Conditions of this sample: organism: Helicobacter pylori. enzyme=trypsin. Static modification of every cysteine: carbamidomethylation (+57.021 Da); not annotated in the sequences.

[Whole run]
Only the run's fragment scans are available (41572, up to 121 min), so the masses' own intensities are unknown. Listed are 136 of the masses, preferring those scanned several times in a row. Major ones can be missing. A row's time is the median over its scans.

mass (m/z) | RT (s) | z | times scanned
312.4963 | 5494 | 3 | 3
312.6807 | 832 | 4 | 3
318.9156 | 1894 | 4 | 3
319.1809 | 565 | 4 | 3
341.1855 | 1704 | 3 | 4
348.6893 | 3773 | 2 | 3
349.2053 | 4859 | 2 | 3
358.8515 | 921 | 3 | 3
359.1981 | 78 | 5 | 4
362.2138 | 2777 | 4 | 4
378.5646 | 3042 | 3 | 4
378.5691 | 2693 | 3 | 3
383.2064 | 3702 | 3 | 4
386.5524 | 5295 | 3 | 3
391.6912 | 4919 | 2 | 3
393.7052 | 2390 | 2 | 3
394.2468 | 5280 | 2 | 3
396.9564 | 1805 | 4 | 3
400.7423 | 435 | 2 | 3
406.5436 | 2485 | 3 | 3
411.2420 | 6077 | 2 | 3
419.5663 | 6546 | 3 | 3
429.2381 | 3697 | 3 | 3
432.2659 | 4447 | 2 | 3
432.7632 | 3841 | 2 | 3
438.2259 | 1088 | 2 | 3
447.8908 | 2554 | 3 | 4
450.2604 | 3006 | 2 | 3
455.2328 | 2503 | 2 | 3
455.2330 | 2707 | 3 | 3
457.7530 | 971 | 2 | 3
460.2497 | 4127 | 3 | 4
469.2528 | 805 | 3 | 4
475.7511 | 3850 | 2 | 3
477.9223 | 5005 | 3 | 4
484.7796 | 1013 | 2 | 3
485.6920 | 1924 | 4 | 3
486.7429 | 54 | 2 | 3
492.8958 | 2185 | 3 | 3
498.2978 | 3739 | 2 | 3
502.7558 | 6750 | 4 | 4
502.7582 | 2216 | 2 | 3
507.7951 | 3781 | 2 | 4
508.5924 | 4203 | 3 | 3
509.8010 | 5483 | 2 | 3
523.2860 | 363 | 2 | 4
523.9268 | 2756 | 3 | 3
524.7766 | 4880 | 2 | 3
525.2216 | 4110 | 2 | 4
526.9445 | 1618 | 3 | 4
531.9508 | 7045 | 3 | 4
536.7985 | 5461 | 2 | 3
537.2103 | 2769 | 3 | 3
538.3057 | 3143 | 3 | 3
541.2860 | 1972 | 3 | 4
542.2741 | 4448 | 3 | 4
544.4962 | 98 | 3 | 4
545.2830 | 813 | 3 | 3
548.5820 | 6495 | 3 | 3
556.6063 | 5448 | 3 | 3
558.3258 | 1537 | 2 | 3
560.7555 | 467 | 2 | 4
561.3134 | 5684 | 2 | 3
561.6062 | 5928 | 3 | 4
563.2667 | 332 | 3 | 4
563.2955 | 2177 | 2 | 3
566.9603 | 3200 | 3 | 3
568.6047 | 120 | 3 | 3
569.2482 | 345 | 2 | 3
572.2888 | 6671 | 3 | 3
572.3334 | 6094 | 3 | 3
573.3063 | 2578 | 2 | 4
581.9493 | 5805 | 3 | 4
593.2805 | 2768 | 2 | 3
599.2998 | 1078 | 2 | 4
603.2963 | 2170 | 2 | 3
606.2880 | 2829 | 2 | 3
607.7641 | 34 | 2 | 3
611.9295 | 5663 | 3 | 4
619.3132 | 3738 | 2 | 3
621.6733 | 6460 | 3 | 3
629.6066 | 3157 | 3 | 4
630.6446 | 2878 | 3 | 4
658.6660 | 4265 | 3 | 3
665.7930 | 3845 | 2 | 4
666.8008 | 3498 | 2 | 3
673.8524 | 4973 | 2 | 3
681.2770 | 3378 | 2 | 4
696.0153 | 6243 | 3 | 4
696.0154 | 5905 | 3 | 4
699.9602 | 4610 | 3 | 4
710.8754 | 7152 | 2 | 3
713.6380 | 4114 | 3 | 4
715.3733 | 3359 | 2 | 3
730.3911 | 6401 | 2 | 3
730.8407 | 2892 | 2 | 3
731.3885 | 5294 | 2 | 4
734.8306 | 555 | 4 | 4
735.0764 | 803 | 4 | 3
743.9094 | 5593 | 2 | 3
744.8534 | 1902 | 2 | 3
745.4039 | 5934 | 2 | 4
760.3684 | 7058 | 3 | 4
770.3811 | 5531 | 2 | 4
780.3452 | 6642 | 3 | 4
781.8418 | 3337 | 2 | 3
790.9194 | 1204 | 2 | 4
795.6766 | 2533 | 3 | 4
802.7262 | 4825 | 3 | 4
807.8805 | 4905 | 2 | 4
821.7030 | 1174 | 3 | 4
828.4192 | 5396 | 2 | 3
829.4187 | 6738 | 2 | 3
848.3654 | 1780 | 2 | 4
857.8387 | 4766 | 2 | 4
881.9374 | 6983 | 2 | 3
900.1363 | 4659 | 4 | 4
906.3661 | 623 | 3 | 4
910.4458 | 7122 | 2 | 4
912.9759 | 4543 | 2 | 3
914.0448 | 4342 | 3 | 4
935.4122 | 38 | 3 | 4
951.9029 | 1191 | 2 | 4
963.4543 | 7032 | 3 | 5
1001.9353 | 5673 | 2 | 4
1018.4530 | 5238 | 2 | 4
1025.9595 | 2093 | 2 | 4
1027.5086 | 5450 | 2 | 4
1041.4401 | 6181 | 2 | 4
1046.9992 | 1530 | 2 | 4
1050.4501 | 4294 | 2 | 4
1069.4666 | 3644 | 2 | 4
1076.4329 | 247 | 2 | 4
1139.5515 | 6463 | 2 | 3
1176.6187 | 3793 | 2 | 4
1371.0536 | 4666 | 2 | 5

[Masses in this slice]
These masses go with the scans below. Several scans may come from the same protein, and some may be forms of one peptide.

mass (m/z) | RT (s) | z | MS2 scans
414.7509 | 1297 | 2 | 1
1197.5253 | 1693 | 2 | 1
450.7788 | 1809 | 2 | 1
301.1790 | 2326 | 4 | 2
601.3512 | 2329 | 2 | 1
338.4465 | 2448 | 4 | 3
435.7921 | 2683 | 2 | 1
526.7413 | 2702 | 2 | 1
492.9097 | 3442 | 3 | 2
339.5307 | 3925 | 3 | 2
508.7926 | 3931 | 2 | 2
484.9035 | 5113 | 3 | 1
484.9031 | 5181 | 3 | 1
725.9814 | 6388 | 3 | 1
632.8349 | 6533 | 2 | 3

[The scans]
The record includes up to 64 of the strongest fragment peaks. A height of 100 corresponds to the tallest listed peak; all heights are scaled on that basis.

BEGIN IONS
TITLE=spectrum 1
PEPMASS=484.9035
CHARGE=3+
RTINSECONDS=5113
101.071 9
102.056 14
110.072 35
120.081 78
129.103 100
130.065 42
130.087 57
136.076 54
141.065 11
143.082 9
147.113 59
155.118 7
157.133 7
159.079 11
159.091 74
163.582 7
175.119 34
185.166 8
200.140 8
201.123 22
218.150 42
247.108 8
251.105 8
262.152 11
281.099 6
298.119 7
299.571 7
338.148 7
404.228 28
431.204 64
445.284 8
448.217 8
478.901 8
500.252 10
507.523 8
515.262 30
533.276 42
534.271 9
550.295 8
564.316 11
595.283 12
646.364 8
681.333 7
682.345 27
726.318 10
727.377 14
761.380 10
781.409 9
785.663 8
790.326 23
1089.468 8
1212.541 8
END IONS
Peak labels: y1 +K at 147.113; y2 +A at 218.150; y3 +W at 404.228; y4 +E at 533.276; y5 +I at 646.364; y6 +D at 761.380; y1-H2O at 129.103; y1-NH3 at 130.087; y2-H2O at 200.140; y2-NH3 at 201.123; y4-H2O at 515.262; b3-NH3 at 431.204; b5-NH3++ at 338.148; b6-NH3 at 790.326; a1 at 101.071; precursor-H2O+++ at 478.901; internal IEWA at 500.252; immonium E at 102.056; immonium Y at 136.076; immonium W at 159.091
Rank 1: QYRPM(+15.99)DIEWAK 0.99

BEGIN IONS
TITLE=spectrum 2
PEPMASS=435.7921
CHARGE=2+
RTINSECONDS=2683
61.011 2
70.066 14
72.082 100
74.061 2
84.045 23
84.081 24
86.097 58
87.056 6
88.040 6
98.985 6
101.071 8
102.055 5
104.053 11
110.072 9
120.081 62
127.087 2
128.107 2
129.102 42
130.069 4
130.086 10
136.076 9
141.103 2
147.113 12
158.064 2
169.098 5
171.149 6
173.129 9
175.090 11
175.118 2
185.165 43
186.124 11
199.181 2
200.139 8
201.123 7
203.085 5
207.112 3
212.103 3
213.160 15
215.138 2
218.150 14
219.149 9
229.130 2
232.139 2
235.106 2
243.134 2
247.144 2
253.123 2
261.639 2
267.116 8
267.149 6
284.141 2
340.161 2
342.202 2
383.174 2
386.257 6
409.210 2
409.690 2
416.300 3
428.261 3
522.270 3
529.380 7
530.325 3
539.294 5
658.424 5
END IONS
Peak labels: y1 +K at 147.113; y3 +LR at 416.300; y4 +I at 529.380; y5 +E at 658.424; y6++ +L at 386.257; b2 +VL at 213.160; b3 +E at 342.202; y1-H2O at 129.102; y1-NH3 at 130.086; a2 at 185.165; immonium V at 72.082; immonium E-H2O at 84.045; immonium K-NH3 at 84.081; immonium L/I at 86.097; immonium E at 102.055
Rank 1: VLEILRK 0.90

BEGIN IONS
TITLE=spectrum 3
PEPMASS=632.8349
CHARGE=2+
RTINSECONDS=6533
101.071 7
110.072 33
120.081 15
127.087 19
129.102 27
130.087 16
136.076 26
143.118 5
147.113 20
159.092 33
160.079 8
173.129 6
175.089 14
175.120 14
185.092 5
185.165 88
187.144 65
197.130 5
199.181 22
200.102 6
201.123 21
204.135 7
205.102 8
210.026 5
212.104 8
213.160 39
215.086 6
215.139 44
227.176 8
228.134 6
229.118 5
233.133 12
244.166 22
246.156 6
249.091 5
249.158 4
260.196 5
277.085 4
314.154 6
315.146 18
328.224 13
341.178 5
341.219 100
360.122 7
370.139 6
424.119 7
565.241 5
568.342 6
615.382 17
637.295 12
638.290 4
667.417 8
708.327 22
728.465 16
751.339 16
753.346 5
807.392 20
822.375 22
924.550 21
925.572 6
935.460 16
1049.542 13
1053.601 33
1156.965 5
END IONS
Peak labels: y1 +K at 147.113; y2 +I at 260.196; y5 +LNQ at 615.382; y6 +I at 728.465; b2 +M(+15.99)E at 277.085; b3 +M(+15.99) at 424.119; y1-H2O at 129.102; y1-NH3 at 130.087; b3-CH4SO at 360.122; a2 at 249.091; immonium Q at 101.071
Rank 1: M(+15.99)EM(+15.99)IILNQIK 0.90
Looks chimeric with: IVEGSLVNIPPK (2+), giving b2 at 213.160; y2 at 244.166; y3 at 341.219; y5 at 568.342; y6 at 667.417; y9 at 924.550

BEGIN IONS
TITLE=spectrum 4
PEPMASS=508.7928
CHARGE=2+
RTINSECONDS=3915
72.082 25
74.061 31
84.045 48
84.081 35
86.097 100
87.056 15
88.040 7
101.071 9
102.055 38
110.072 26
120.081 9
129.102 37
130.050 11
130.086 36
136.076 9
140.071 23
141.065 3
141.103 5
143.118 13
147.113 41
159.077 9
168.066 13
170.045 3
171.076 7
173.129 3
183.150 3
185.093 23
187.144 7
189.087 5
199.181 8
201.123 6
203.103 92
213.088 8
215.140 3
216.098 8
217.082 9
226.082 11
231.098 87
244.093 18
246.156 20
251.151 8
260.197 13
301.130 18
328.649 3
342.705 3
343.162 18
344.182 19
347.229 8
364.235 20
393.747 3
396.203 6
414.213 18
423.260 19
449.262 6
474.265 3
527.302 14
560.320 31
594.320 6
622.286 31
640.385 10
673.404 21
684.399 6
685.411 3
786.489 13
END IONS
Peak labels: y1 +K at 147.113; y2 +I at 260.197; y3 +Y at 423.260; y4 +H at 560.320; y5 +I at 673.404; y6 +L at 786.489; y6++ at 393.747; b2 +TE at 231.098; b3 +L at 344.182; b5 +IH at 594.320; y1-H2O at 129.102; y1-NH3 at 130.086; y7-H2O++ at 449.262; b2-H2O at 213.088; a1 at 74.061; a2 at 203.103; internal IH at 251.151; internal HY at 301.130; internal LIH at 364.235; internal IHY at 414.213; internal LIHY at 527.302; immonium E-H2O at 84.045; immonium K-NH3 at 84.081; immonium L/I at 86.097; immonium E at 102.055; immonium H at 110.072; immonium Y at 136.076
Rank 1: TELIHYIK 0.99

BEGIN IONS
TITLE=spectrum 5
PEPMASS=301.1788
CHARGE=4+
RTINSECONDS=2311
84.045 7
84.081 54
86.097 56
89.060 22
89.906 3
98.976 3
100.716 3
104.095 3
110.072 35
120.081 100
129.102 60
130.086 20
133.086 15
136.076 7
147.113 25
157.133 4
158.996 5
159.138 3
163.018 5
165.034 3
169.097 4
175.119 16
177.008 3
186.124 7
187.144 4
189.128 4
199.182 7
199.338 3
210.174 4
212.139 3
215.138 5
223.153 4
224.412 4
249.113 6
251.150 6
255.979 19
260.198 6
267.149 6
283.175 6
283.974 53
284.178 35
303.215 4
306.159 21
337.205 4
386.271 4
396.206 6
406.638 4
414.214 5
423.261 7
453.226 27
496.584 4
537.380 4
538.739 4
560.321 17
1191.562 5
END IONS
Compared with scan 4, this peptide measures about 185.12 Da heavier. Shared peaks include scan 4's y1, y2, y3 and y4.
Peak labels: y1 +K at 147.113; y2 +I at 260.198; y3 +Y at 423.261; y4 +H at 560.321; y5++ +I at 337.205; b2 +GK at 186.124; y1-H2O at 129.102; y1-NH3 at 130.086; b2-NH3 at 169.097; internal IHY at 414.214; immonium E-H2O at 84.045; immonium K-NH3 at 84.081; immonium L/I at 86.097; immonium H at 110.072; immonium Y at 136.076
Rank 1: GKTELIHYIK 0.99

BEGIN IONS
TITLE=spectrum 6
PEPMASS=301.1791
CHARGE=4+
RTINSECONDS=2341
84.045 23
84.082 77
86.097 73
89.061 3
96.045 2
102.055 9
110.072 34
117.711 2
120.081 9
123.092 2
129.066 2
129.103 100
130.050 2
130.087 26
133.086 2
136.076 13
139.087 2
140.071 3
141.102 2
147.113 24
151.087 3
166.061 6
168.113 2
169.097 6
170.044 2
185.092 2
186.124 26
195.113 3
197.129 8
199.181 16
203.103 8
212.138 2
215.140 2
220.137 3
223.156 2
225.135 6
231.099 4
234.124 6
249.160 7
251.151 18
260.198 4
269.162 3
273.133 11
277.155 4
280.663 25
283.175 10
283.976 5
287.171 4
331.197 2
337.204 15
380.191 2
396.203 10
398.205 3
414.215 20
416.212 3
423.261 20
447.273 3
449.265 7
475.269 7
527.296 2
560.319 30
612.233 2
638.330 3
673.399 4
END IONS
The same precursor as scan 5. Shared peaks include scan 5's b2, y1, y2, y3, y4 and y5++.
Peak labels: y1 +K at 147.113; y2 +I at 260.198; y3 +Y at 423.261; y4 +H at 560.319; y4++ at 280.663; y5 +I at 673.399; y5++ at 337.204; y5+++ at 225.135; b2 +GK at 186.124; b3 +T at 287.171; b4 +E at 416.212; y1-H2O at 129.103; y1-NH3 at 130.087; y7-H2O++ at 449.265; b2-H2O at 168.113; b2-NH3 at 169.097; b3-H2O at 269.162; b4-H2O at 398.205; internal TE-CO at 203.103; internal IH-CO at 223.156; internal TE at 231.099; internal YI-CO at 249.160; internal IH at 251.151; internal YI at 277.155; internal IHY at 414.215; internal LIHY at 527.296; immonium E-H2O at 84.045; immonium K-NH3 at 84.082; immonium L/I at 86.097; immonium E at 102.055; immonium H at 110.072; immonium Y at 136.076
Rank 1: GKTELIHYIK 0.99

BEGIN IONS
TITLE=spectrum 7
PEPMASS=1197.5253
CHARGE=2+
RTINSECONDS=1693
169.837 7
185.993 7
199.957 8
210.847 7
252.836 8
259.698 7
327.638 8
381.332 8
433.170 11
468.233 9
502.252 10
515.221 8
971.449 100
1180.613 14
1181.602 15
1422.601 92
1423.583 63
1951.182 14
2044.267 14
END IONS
Peak labels: -
Rank 1: unknown

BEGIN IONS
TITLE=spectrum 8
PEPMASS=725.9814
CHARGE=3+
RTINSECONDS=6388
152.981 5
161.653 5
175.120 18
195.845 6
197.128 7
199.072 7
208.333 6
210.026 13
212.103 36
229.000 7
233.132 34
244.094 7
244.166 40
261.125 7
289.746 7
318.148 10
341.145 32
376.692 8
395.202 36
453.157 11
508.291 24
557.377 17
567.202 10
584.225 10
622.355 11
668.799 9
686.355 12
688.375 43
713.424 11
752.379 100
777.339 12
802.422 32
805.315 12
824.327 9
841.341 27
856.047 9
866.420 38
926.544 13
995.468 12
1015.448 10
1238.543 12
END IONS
Peak labels: y1 +R at 175.120; y3 +GY at 395.202; y4 +L at 508.291; y6 +PM(+15.99) at 752.379; y6++ at 376.692; y7 +N at 866.420; y8 +E at 995.468; y10 +NE at 1238.543; b2 +M(+15.99)L at 261.125; b3 +G at 318.148; b8 at 841.341; y6-CH4SO at 688.375; y7-CH4SO at 802.422; b2-CH4SO at 197.128; b8-CH4SO at 777.339; a2 at 233.132; internal PN at 212.103; internal NE at 244.094; internal EPN at 341.145
Rank 1: M(+15.99)LGGSSYEPNEENPM(+15.99)LGYR 0.99

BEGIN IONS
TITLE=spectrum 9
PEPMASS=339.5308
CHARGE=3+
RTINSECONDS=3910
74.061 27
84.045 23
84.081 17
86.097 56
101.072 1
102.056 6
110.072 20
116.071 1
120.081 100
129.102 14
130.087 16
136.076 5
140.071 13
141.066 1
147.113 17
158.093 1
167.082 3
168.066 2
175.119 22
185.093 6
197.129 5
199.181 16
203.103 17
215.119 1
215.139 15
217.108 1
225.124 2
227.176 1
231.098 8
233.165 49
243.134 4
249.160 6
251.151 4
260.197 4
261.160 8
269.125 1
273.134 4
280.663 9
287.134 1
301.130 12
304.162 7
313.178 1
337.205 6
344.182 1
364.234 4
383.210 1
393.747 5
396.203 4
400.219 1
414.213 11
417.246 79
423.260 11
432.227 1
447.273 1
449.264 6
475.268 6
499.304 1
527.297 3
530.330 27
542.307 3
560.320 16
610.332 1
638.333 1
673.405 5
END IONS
The same neutral mass as scan 4, at another charge and at about the same time. The peaks in common include that scan's b2, b3, y1, y2, y3, y4, y5 and y6++.
Peak labels: y1 +K at 147.113; y1++ at 74.061; y2 +I at 260.197; y3 +Y at 423.260; y4 +H at 560.320; y4++ at 280.663; y5 +I at 673.405; y5++ at 337.205; y6++ +L at 393.747; b2 +TE at 231.098; b3 +L at 344.182; y1-H2O at 129.102; y1-NH3 at 130.087; y4-H2O at 542.307; y7-H2O++ at 449.264; a2 at 203.103; internal LIH at 364.234; internal IHY at 414.213; internal LIHY at 527.297; immonium E-H2O at 84.045; immonium K-NH3 at 84.081; immonium L/I at 86.097; immonium E at 102.056; immonium H at 110.072; immonium Y at 136.076
Rank 1: TELIHYIK 0.99

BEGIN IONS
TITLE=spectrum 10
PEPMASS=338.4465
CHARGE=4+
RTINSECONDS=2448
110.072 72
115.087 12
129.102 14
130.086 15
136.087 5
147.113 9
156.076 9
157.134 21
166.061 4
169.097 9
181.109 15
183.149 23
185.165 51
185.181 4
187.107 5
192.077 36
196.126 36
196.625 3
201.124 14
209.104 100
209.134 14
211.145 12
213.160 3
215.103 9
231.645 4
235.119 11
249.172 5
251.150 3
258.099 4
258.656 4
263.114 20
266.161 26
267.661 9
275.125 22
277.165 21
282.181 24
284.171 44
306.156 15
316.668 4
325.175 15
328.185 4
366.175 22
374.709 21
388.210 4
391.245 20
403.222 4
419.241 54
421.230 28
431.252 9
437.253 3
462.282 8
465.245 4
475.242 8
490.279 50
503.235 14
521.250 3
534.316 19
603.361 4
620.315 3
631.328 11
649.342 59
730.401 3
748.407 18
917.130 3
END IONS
Peak labels: y1 +K at 147.113; y2 +H at 284.171; y3 +H at 421.230; y4 +L at 534.316; y4++ at 267.661; y5 +D at 649.342; y5++ at 325.175; y6 +V at 748.407; y6++ at 374.709; y7++ +L at 431.252; b2 +AH at 209.104; b3 +P at 306.156; b4 +L at 419.241; b5 +A at 490.279; b6 +L at 603.361; y1-H2O at 129.102; y1-NH3 at 130.086; y2-H2O at 266.161; y3-H2O at 403.222; y5-H2O at 631.328; y6-H2O at 730.401; a2 at 181.109; a4 at 391.245; a5 at 462.282; internal PL-CO at 183.149; internal LV-CO at 185.165; internal VD-CO at 187.107; internal PL at 211.145; internal LV at 213.160; internal VD at 215.103; internal HP at 235.119; internal LH at 251.150; internal HH at 275.125; internal PLA at 282.181; internal LVD at 328.185; internal DLH at 366.175; internal LHH at 388.210; internal VDLH at 465.245; internal DLHH at 503.235; immonium H at 110.072
Rank 1: AHPLALVDLHHK 0.99

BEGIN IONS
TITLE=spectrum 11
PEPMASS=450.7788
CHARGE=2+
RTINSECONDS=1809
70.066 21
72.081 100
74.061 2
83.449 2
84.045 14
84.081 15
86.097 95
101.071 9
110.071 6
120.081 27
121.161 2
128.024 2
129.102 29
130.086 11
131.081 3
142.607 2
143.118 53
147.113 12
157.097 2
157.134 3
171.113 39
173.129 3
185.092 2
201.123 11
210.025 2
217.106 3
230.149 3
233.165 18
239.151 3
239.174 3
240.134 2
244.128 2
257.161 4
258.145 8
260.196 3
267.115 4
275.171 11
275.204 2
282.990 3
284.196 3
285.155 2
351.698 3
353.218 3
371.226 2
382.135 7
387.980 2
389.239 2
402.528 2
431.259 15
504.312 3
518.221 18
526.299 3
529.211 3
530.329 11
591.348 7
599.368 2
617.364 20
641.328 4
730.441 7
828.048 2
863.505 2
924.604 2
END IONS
Peak labels: y1 +K at 147.113; y2 +Q at 275.171; y4 +GV at 431.259; y5 +V at 530.329; y6 +S at 617.364; y7 +L at 730.441; b2 +VA at 171.113; b3 +L at 284.196; b4 +S at 371.226; y1-H2O at 129.102; y1-NH3 at 130.086; y2-H2O at 257.161; y2-NH3 at 258.145; b4-H2O at 353.218; a2 at 143.118; internal VG at 157.097; internal LS-CO at 173.129; internal LS at 201.123; internal SVG at 244.128; internal GVQ at 285.155; immonium V at 72.081; immonium Q-NH3 at 84.045; immonium K-NH3 at 84.081; immonium L/I at 86.097; immonium Q at 101.071
Rank 1: VALSVGVQK 0.99

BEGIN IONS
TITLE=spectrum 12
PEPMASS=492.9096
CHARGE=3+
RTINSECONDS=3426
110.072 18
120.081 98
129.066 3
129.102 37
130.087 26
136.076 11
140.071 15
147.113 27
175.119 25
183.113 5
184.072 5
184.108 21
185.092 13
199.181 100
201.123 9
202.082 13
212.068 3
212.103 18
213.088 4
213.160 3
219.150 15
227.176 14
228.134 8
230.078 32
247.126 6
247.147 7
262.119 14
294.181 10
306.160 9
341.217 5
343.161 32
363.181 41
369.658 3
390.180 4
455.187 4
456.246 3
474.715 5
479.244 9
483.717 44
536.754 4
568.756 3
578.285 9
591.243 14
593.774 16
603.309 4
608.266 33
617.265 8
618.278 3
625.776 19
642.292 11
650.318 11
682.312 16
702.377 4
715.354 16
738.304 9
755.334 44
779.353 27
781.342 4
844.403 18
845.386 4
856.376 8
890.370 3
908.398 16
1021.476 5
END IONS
Peak labels: y1 +K at 147.113; y2 +F at 294.181; y5 +M(+15.99)NS at 642.292; y6 +H at 779.353; y6++ at 390.180; y7 +E at 908.398; y8 +L at 1021.476; y9++ +D at 568.756; y10++ +N at 625.776; y11++ +I at 682.312; b2 +II at 227.176; b3 +N at 341.217; b4 +D at 456.246; y1-H2O at 129.102; y1-NH3 at 130.087; y6-CH4SO at 715.354; y9-CH4SO++ at 536.754; y10-CH4SO++ at 593.774; y10-NH3++ at 617.265; y11-CH4SO++ at 650.318; a2 at 199.181; internal NS-H2O at 184.072; internal NS at 202.082; internal IN at 228.134; internal ND at 230.078; internal IND at 343.161; immonium H at 110.072; immonium F at 120.081
Rank 1: IINDLEHM(+15.99)NSFK 0.99

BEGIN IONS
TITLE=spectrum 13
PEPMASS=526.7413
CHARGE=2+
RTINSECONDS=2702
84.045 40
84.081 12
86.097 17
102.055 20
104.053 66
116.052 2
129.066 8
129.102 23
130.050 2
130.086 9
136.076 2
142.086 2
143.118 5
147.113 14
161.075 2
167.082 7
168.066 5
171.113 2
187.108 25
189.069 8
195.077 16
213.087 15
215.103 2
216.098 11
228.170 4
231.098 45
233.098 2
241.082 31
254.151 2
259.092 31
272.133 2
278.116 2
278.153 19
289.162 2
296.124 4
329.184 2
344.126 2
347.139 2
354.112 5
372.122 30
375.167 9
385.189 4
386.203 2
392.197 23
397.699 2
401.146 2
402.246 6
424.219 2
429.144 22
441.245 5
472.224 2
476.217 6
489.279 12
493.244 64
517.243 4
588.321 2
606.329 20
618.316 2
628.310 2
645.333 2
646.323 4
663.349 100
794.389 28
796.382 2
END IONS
Peak labels: y1 +K at 147.113; y2 +M at 278.153; y3 +N at 392.197; y4 +T at 493.244; y5 +L at 606.329; y6 +G at 663.349; y7 +M at 794.389; y7++ at 397.699; b2 +EE at 259.092; y1-H2O at 129.102; y1-NH3 at 130.086; y3-NH3 at 375.167; y4-NH3 at 476.217; y5-H2O at 588.321; y6-H2O at 645.333; y6-NH3 at 646.323; b2-H2O at 241.082; b3-H2O at 372.122; b4-H2O at 429.144; a1 at 102.055; a2 at 231.098; internal GL-CO at 143.118; internal MG-CO at 161.075; internal GL at 171.113; internal MG at 189.069; internal TN at 216.098; internal LTN at 329.184; internal TNM at 347.139; internal GLTN at 386.203; immonium E-H2O at 84.045; immonium K-NH3 at 84.081; immonium L/I at 86.097; immonium M at 104.053
Rank 1: EEMGLTNMK 0.99

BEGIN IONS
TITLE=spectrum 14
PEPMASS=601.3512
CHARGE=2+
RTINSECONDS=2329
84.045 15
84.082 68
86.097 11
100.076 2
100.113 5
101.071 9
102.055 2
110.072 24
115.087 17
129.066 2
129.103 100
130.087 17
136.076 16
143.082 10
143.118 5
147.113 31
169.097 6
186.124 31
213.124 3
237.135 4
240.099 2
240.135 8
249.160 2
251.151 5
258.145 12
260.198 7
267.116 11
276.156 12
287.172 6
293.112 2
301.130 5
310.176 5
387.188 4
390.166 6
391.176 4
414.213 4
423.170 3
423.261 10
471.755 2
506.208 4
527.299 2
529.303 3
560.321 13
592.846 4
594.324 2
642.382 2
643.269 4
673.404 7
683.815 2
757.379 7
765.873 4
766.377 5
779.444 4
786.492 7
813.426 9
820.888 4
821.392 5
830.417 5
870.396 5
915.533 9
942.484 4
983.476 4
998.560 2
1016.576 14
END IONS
The same neutral mass as scan 6, at another charge and at about the same time. The peaks in common include scan 6's b2, b3, y1, y2, y3, y4 and y5.
Peak labels: y1 +K at 147.113; y2 +I at 260.198; y3 +Y at 423.261; y4 +H at 560.321; y5 +I at 673.404; y6 +L at 786.492; y7 +E at 915.533; y8 +T at 1016.576; b2 +GK at 186.124; b3 +T at 287.172; b5 +EL at 529.303; b6 +I at 642.382; b7 +H at 779.444; b8++ +Y at 471.755; y1-H2O at 129.103; y1-NH3 at 130.087; y8-H2O at 998.560; b2-NH3 at 169.097; internal IHY at 414.213; internal LIHY at 527.299; immonium E-H2O at 84.045; immonium K-NH3 at 84.082; immonium L/I at 86.097; immonium E at 102.055; immonium H at 110.072; immonium Y at 136.076
Rank 1: GKTELIHYIK 0.99

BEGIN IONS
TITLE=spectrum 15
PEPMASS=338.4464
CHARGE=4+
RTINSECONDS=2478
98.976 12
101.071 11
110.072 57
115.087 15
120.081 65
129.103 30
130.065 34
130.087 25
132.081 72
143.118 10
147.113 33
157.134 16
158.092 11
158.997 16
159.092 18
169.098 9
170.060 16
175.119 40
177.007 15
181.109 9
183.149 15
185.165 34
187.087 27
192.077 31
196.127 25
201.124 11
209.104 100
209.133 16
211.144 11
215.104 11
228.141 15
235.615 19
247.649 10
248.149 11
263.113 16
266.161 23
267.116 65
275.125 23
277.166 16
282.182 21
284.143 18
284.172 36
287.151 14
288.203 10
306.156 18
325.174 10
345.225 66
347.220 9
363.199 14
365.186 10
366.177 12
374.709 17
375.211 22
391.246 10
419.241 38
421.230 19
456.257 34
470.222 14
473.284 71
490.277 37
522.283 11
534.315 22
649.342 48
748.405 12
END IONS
Same precursor as scan 10. Shared peaks include scan 10's y1, y2, y3, y4, y5, y5++, y6 and y6++.
Peak labels: y1 +K at 147.113; y2 +H at 284.172; y3 +H at 421.230; y4 +L at 534.315; y5 +D at 649.342; y5++ at 325.174; y6 +V at 748.405; y6++ at 374.709; b2 +AH at 209.104; b3 +P at 306.156; b4 +L at 419.241; b5 +A at 490.277; y1-H2O at 129.103; y1-NH3 at 130.087; y2-H2O at 266.161; a2 at 181.109; a4 at 391.246; internal PLA at 282.182; internal DLH at 366.177; immonium H at 110.072
Rank 1: AHPLALVDLHHK 0.99

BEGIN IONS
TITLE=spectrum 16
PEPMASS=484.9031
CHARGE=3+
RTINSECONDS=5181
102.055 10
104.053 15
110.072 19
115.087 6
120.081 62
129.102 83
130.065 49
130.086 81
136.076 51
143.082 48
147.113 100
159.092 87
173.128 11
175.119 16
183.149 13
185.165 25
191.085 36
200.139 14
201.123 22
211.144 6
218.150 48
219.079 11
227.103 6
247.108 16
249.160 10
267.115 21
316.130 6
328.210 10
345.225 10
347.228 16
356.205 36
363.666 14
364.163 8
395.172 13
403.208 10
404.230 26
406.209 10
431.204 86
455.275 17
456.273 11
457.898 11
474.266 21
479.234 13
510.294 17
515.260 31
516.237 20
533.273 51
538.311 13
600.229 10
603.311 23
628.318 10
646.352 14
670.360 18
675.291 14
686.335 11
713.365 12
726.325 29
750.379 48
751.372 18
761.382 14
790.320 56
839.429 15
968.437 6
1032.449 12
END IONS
The same precursor as scan 1. The peaks in common include scan 1's y1, y2, y3, y4, y5 and y6.
Peak labels: y1 +K at 147.113; y2 +A at 218.150; y3 +W at 404.230; y4 +E at 533.273; y5 +I at 646.352; y6 +D at 761.382; y1-H2O at 129.102; y1-NH3 at 130.086; y2-H2O at 200.139; y2-NH3 at 201.123; y4-H2O at 515.260; b3-NH3 at 431.204; b5-CH4SO at 628.318; b5-NH3 at 675.291; b6-NH3 at 790.320; b6-H2O++ at 395.172; b8-NH3 at 1032.449; internal EW at 316.130; immonium E at 102.055; immonium M at 104.053; immonium Y at 136.076; immonium W at 159.092
Rank 1: QYRPM(+15.99)DIEWAK 0.99

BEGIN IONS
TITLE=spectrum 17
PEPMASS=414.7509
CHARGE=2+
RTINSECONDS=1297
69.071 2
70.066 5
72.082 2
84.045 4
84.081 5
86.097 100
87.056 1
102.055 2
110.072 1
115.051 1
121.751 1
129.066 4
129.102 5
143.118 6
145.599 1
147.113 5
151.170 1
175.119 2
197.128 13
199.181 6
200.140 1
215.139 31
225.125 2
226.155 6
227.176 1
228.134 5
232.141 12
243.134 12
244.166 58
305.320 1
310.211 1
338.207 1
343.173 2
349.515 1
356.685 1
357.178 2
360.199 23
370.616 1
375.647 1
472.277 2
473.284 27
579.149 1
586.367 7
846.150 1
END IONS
Peak labels: y1 +R at 175.119; y2 +G at 232.141; y3 +Q at 360.199; y4 +L at 473.284; y5 +I at 586.367; b2 +EI at 243.134; y3-NH3 at 343.173; b2-H2O at 225.125; b3-H2O at 338.207; a1 at 102.055; a2 at 215.139; internal II-CO at 199.181; internal II at 227.176; immonium E-H2O at 84.045; immonium L/I at 86.097
Rank 1: EIILQGR 0.99

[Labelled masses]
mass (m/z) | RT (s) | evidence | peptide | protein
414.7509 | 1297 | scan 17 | EIILQGR | ppsA
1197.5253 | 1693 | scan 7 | unassigned | -
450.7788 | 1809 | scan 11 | VALSVGVQK | ppsA
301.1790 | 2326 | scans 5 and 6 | GKTELIHYIK | ppsA
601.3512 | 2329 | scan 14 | GKTELIHYIK | ppsA
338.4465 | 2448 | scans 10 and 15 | AHPLALVDLHHK | ppsA
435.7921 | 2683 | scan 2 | VLEILRK | ppsA
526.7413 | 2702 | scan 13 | EEMGLTNMK | ppsA
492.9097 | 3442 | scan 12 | IINDLEHM(+15.99)NSFK | ppsA
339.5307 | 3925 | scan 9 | TELIHYIK | ppsA
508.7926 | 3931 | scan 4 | TELIHYIK | ppsA
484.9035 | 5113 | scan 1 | QYRPM(+15.99)DIEWAK | ppsA
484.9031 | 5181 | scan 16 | QYRPM(+15.99)DIEWAK | ppsA
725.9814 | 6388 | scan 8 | M(+15.99)LGGSSYEPNEENPM(+15.99)LGYR | ppsA
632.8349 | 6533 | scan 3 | M(+15.99)EM(+15.99)IILNQIK | ppsA

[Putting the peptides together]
- Scans 1, 2, 3, 4, 5, 6, 8, 9, 10, 11, 12, 13, 14, 15, 16 and 17: 11 peptides of Phosphoenolpyruvate synthase (ppsA, P56070). These scans cover residues 148-157, 182-190, 314-324, 366-372, 385-396, 521-542, 600-618, 644-652 and 667-673 of its 812 residues.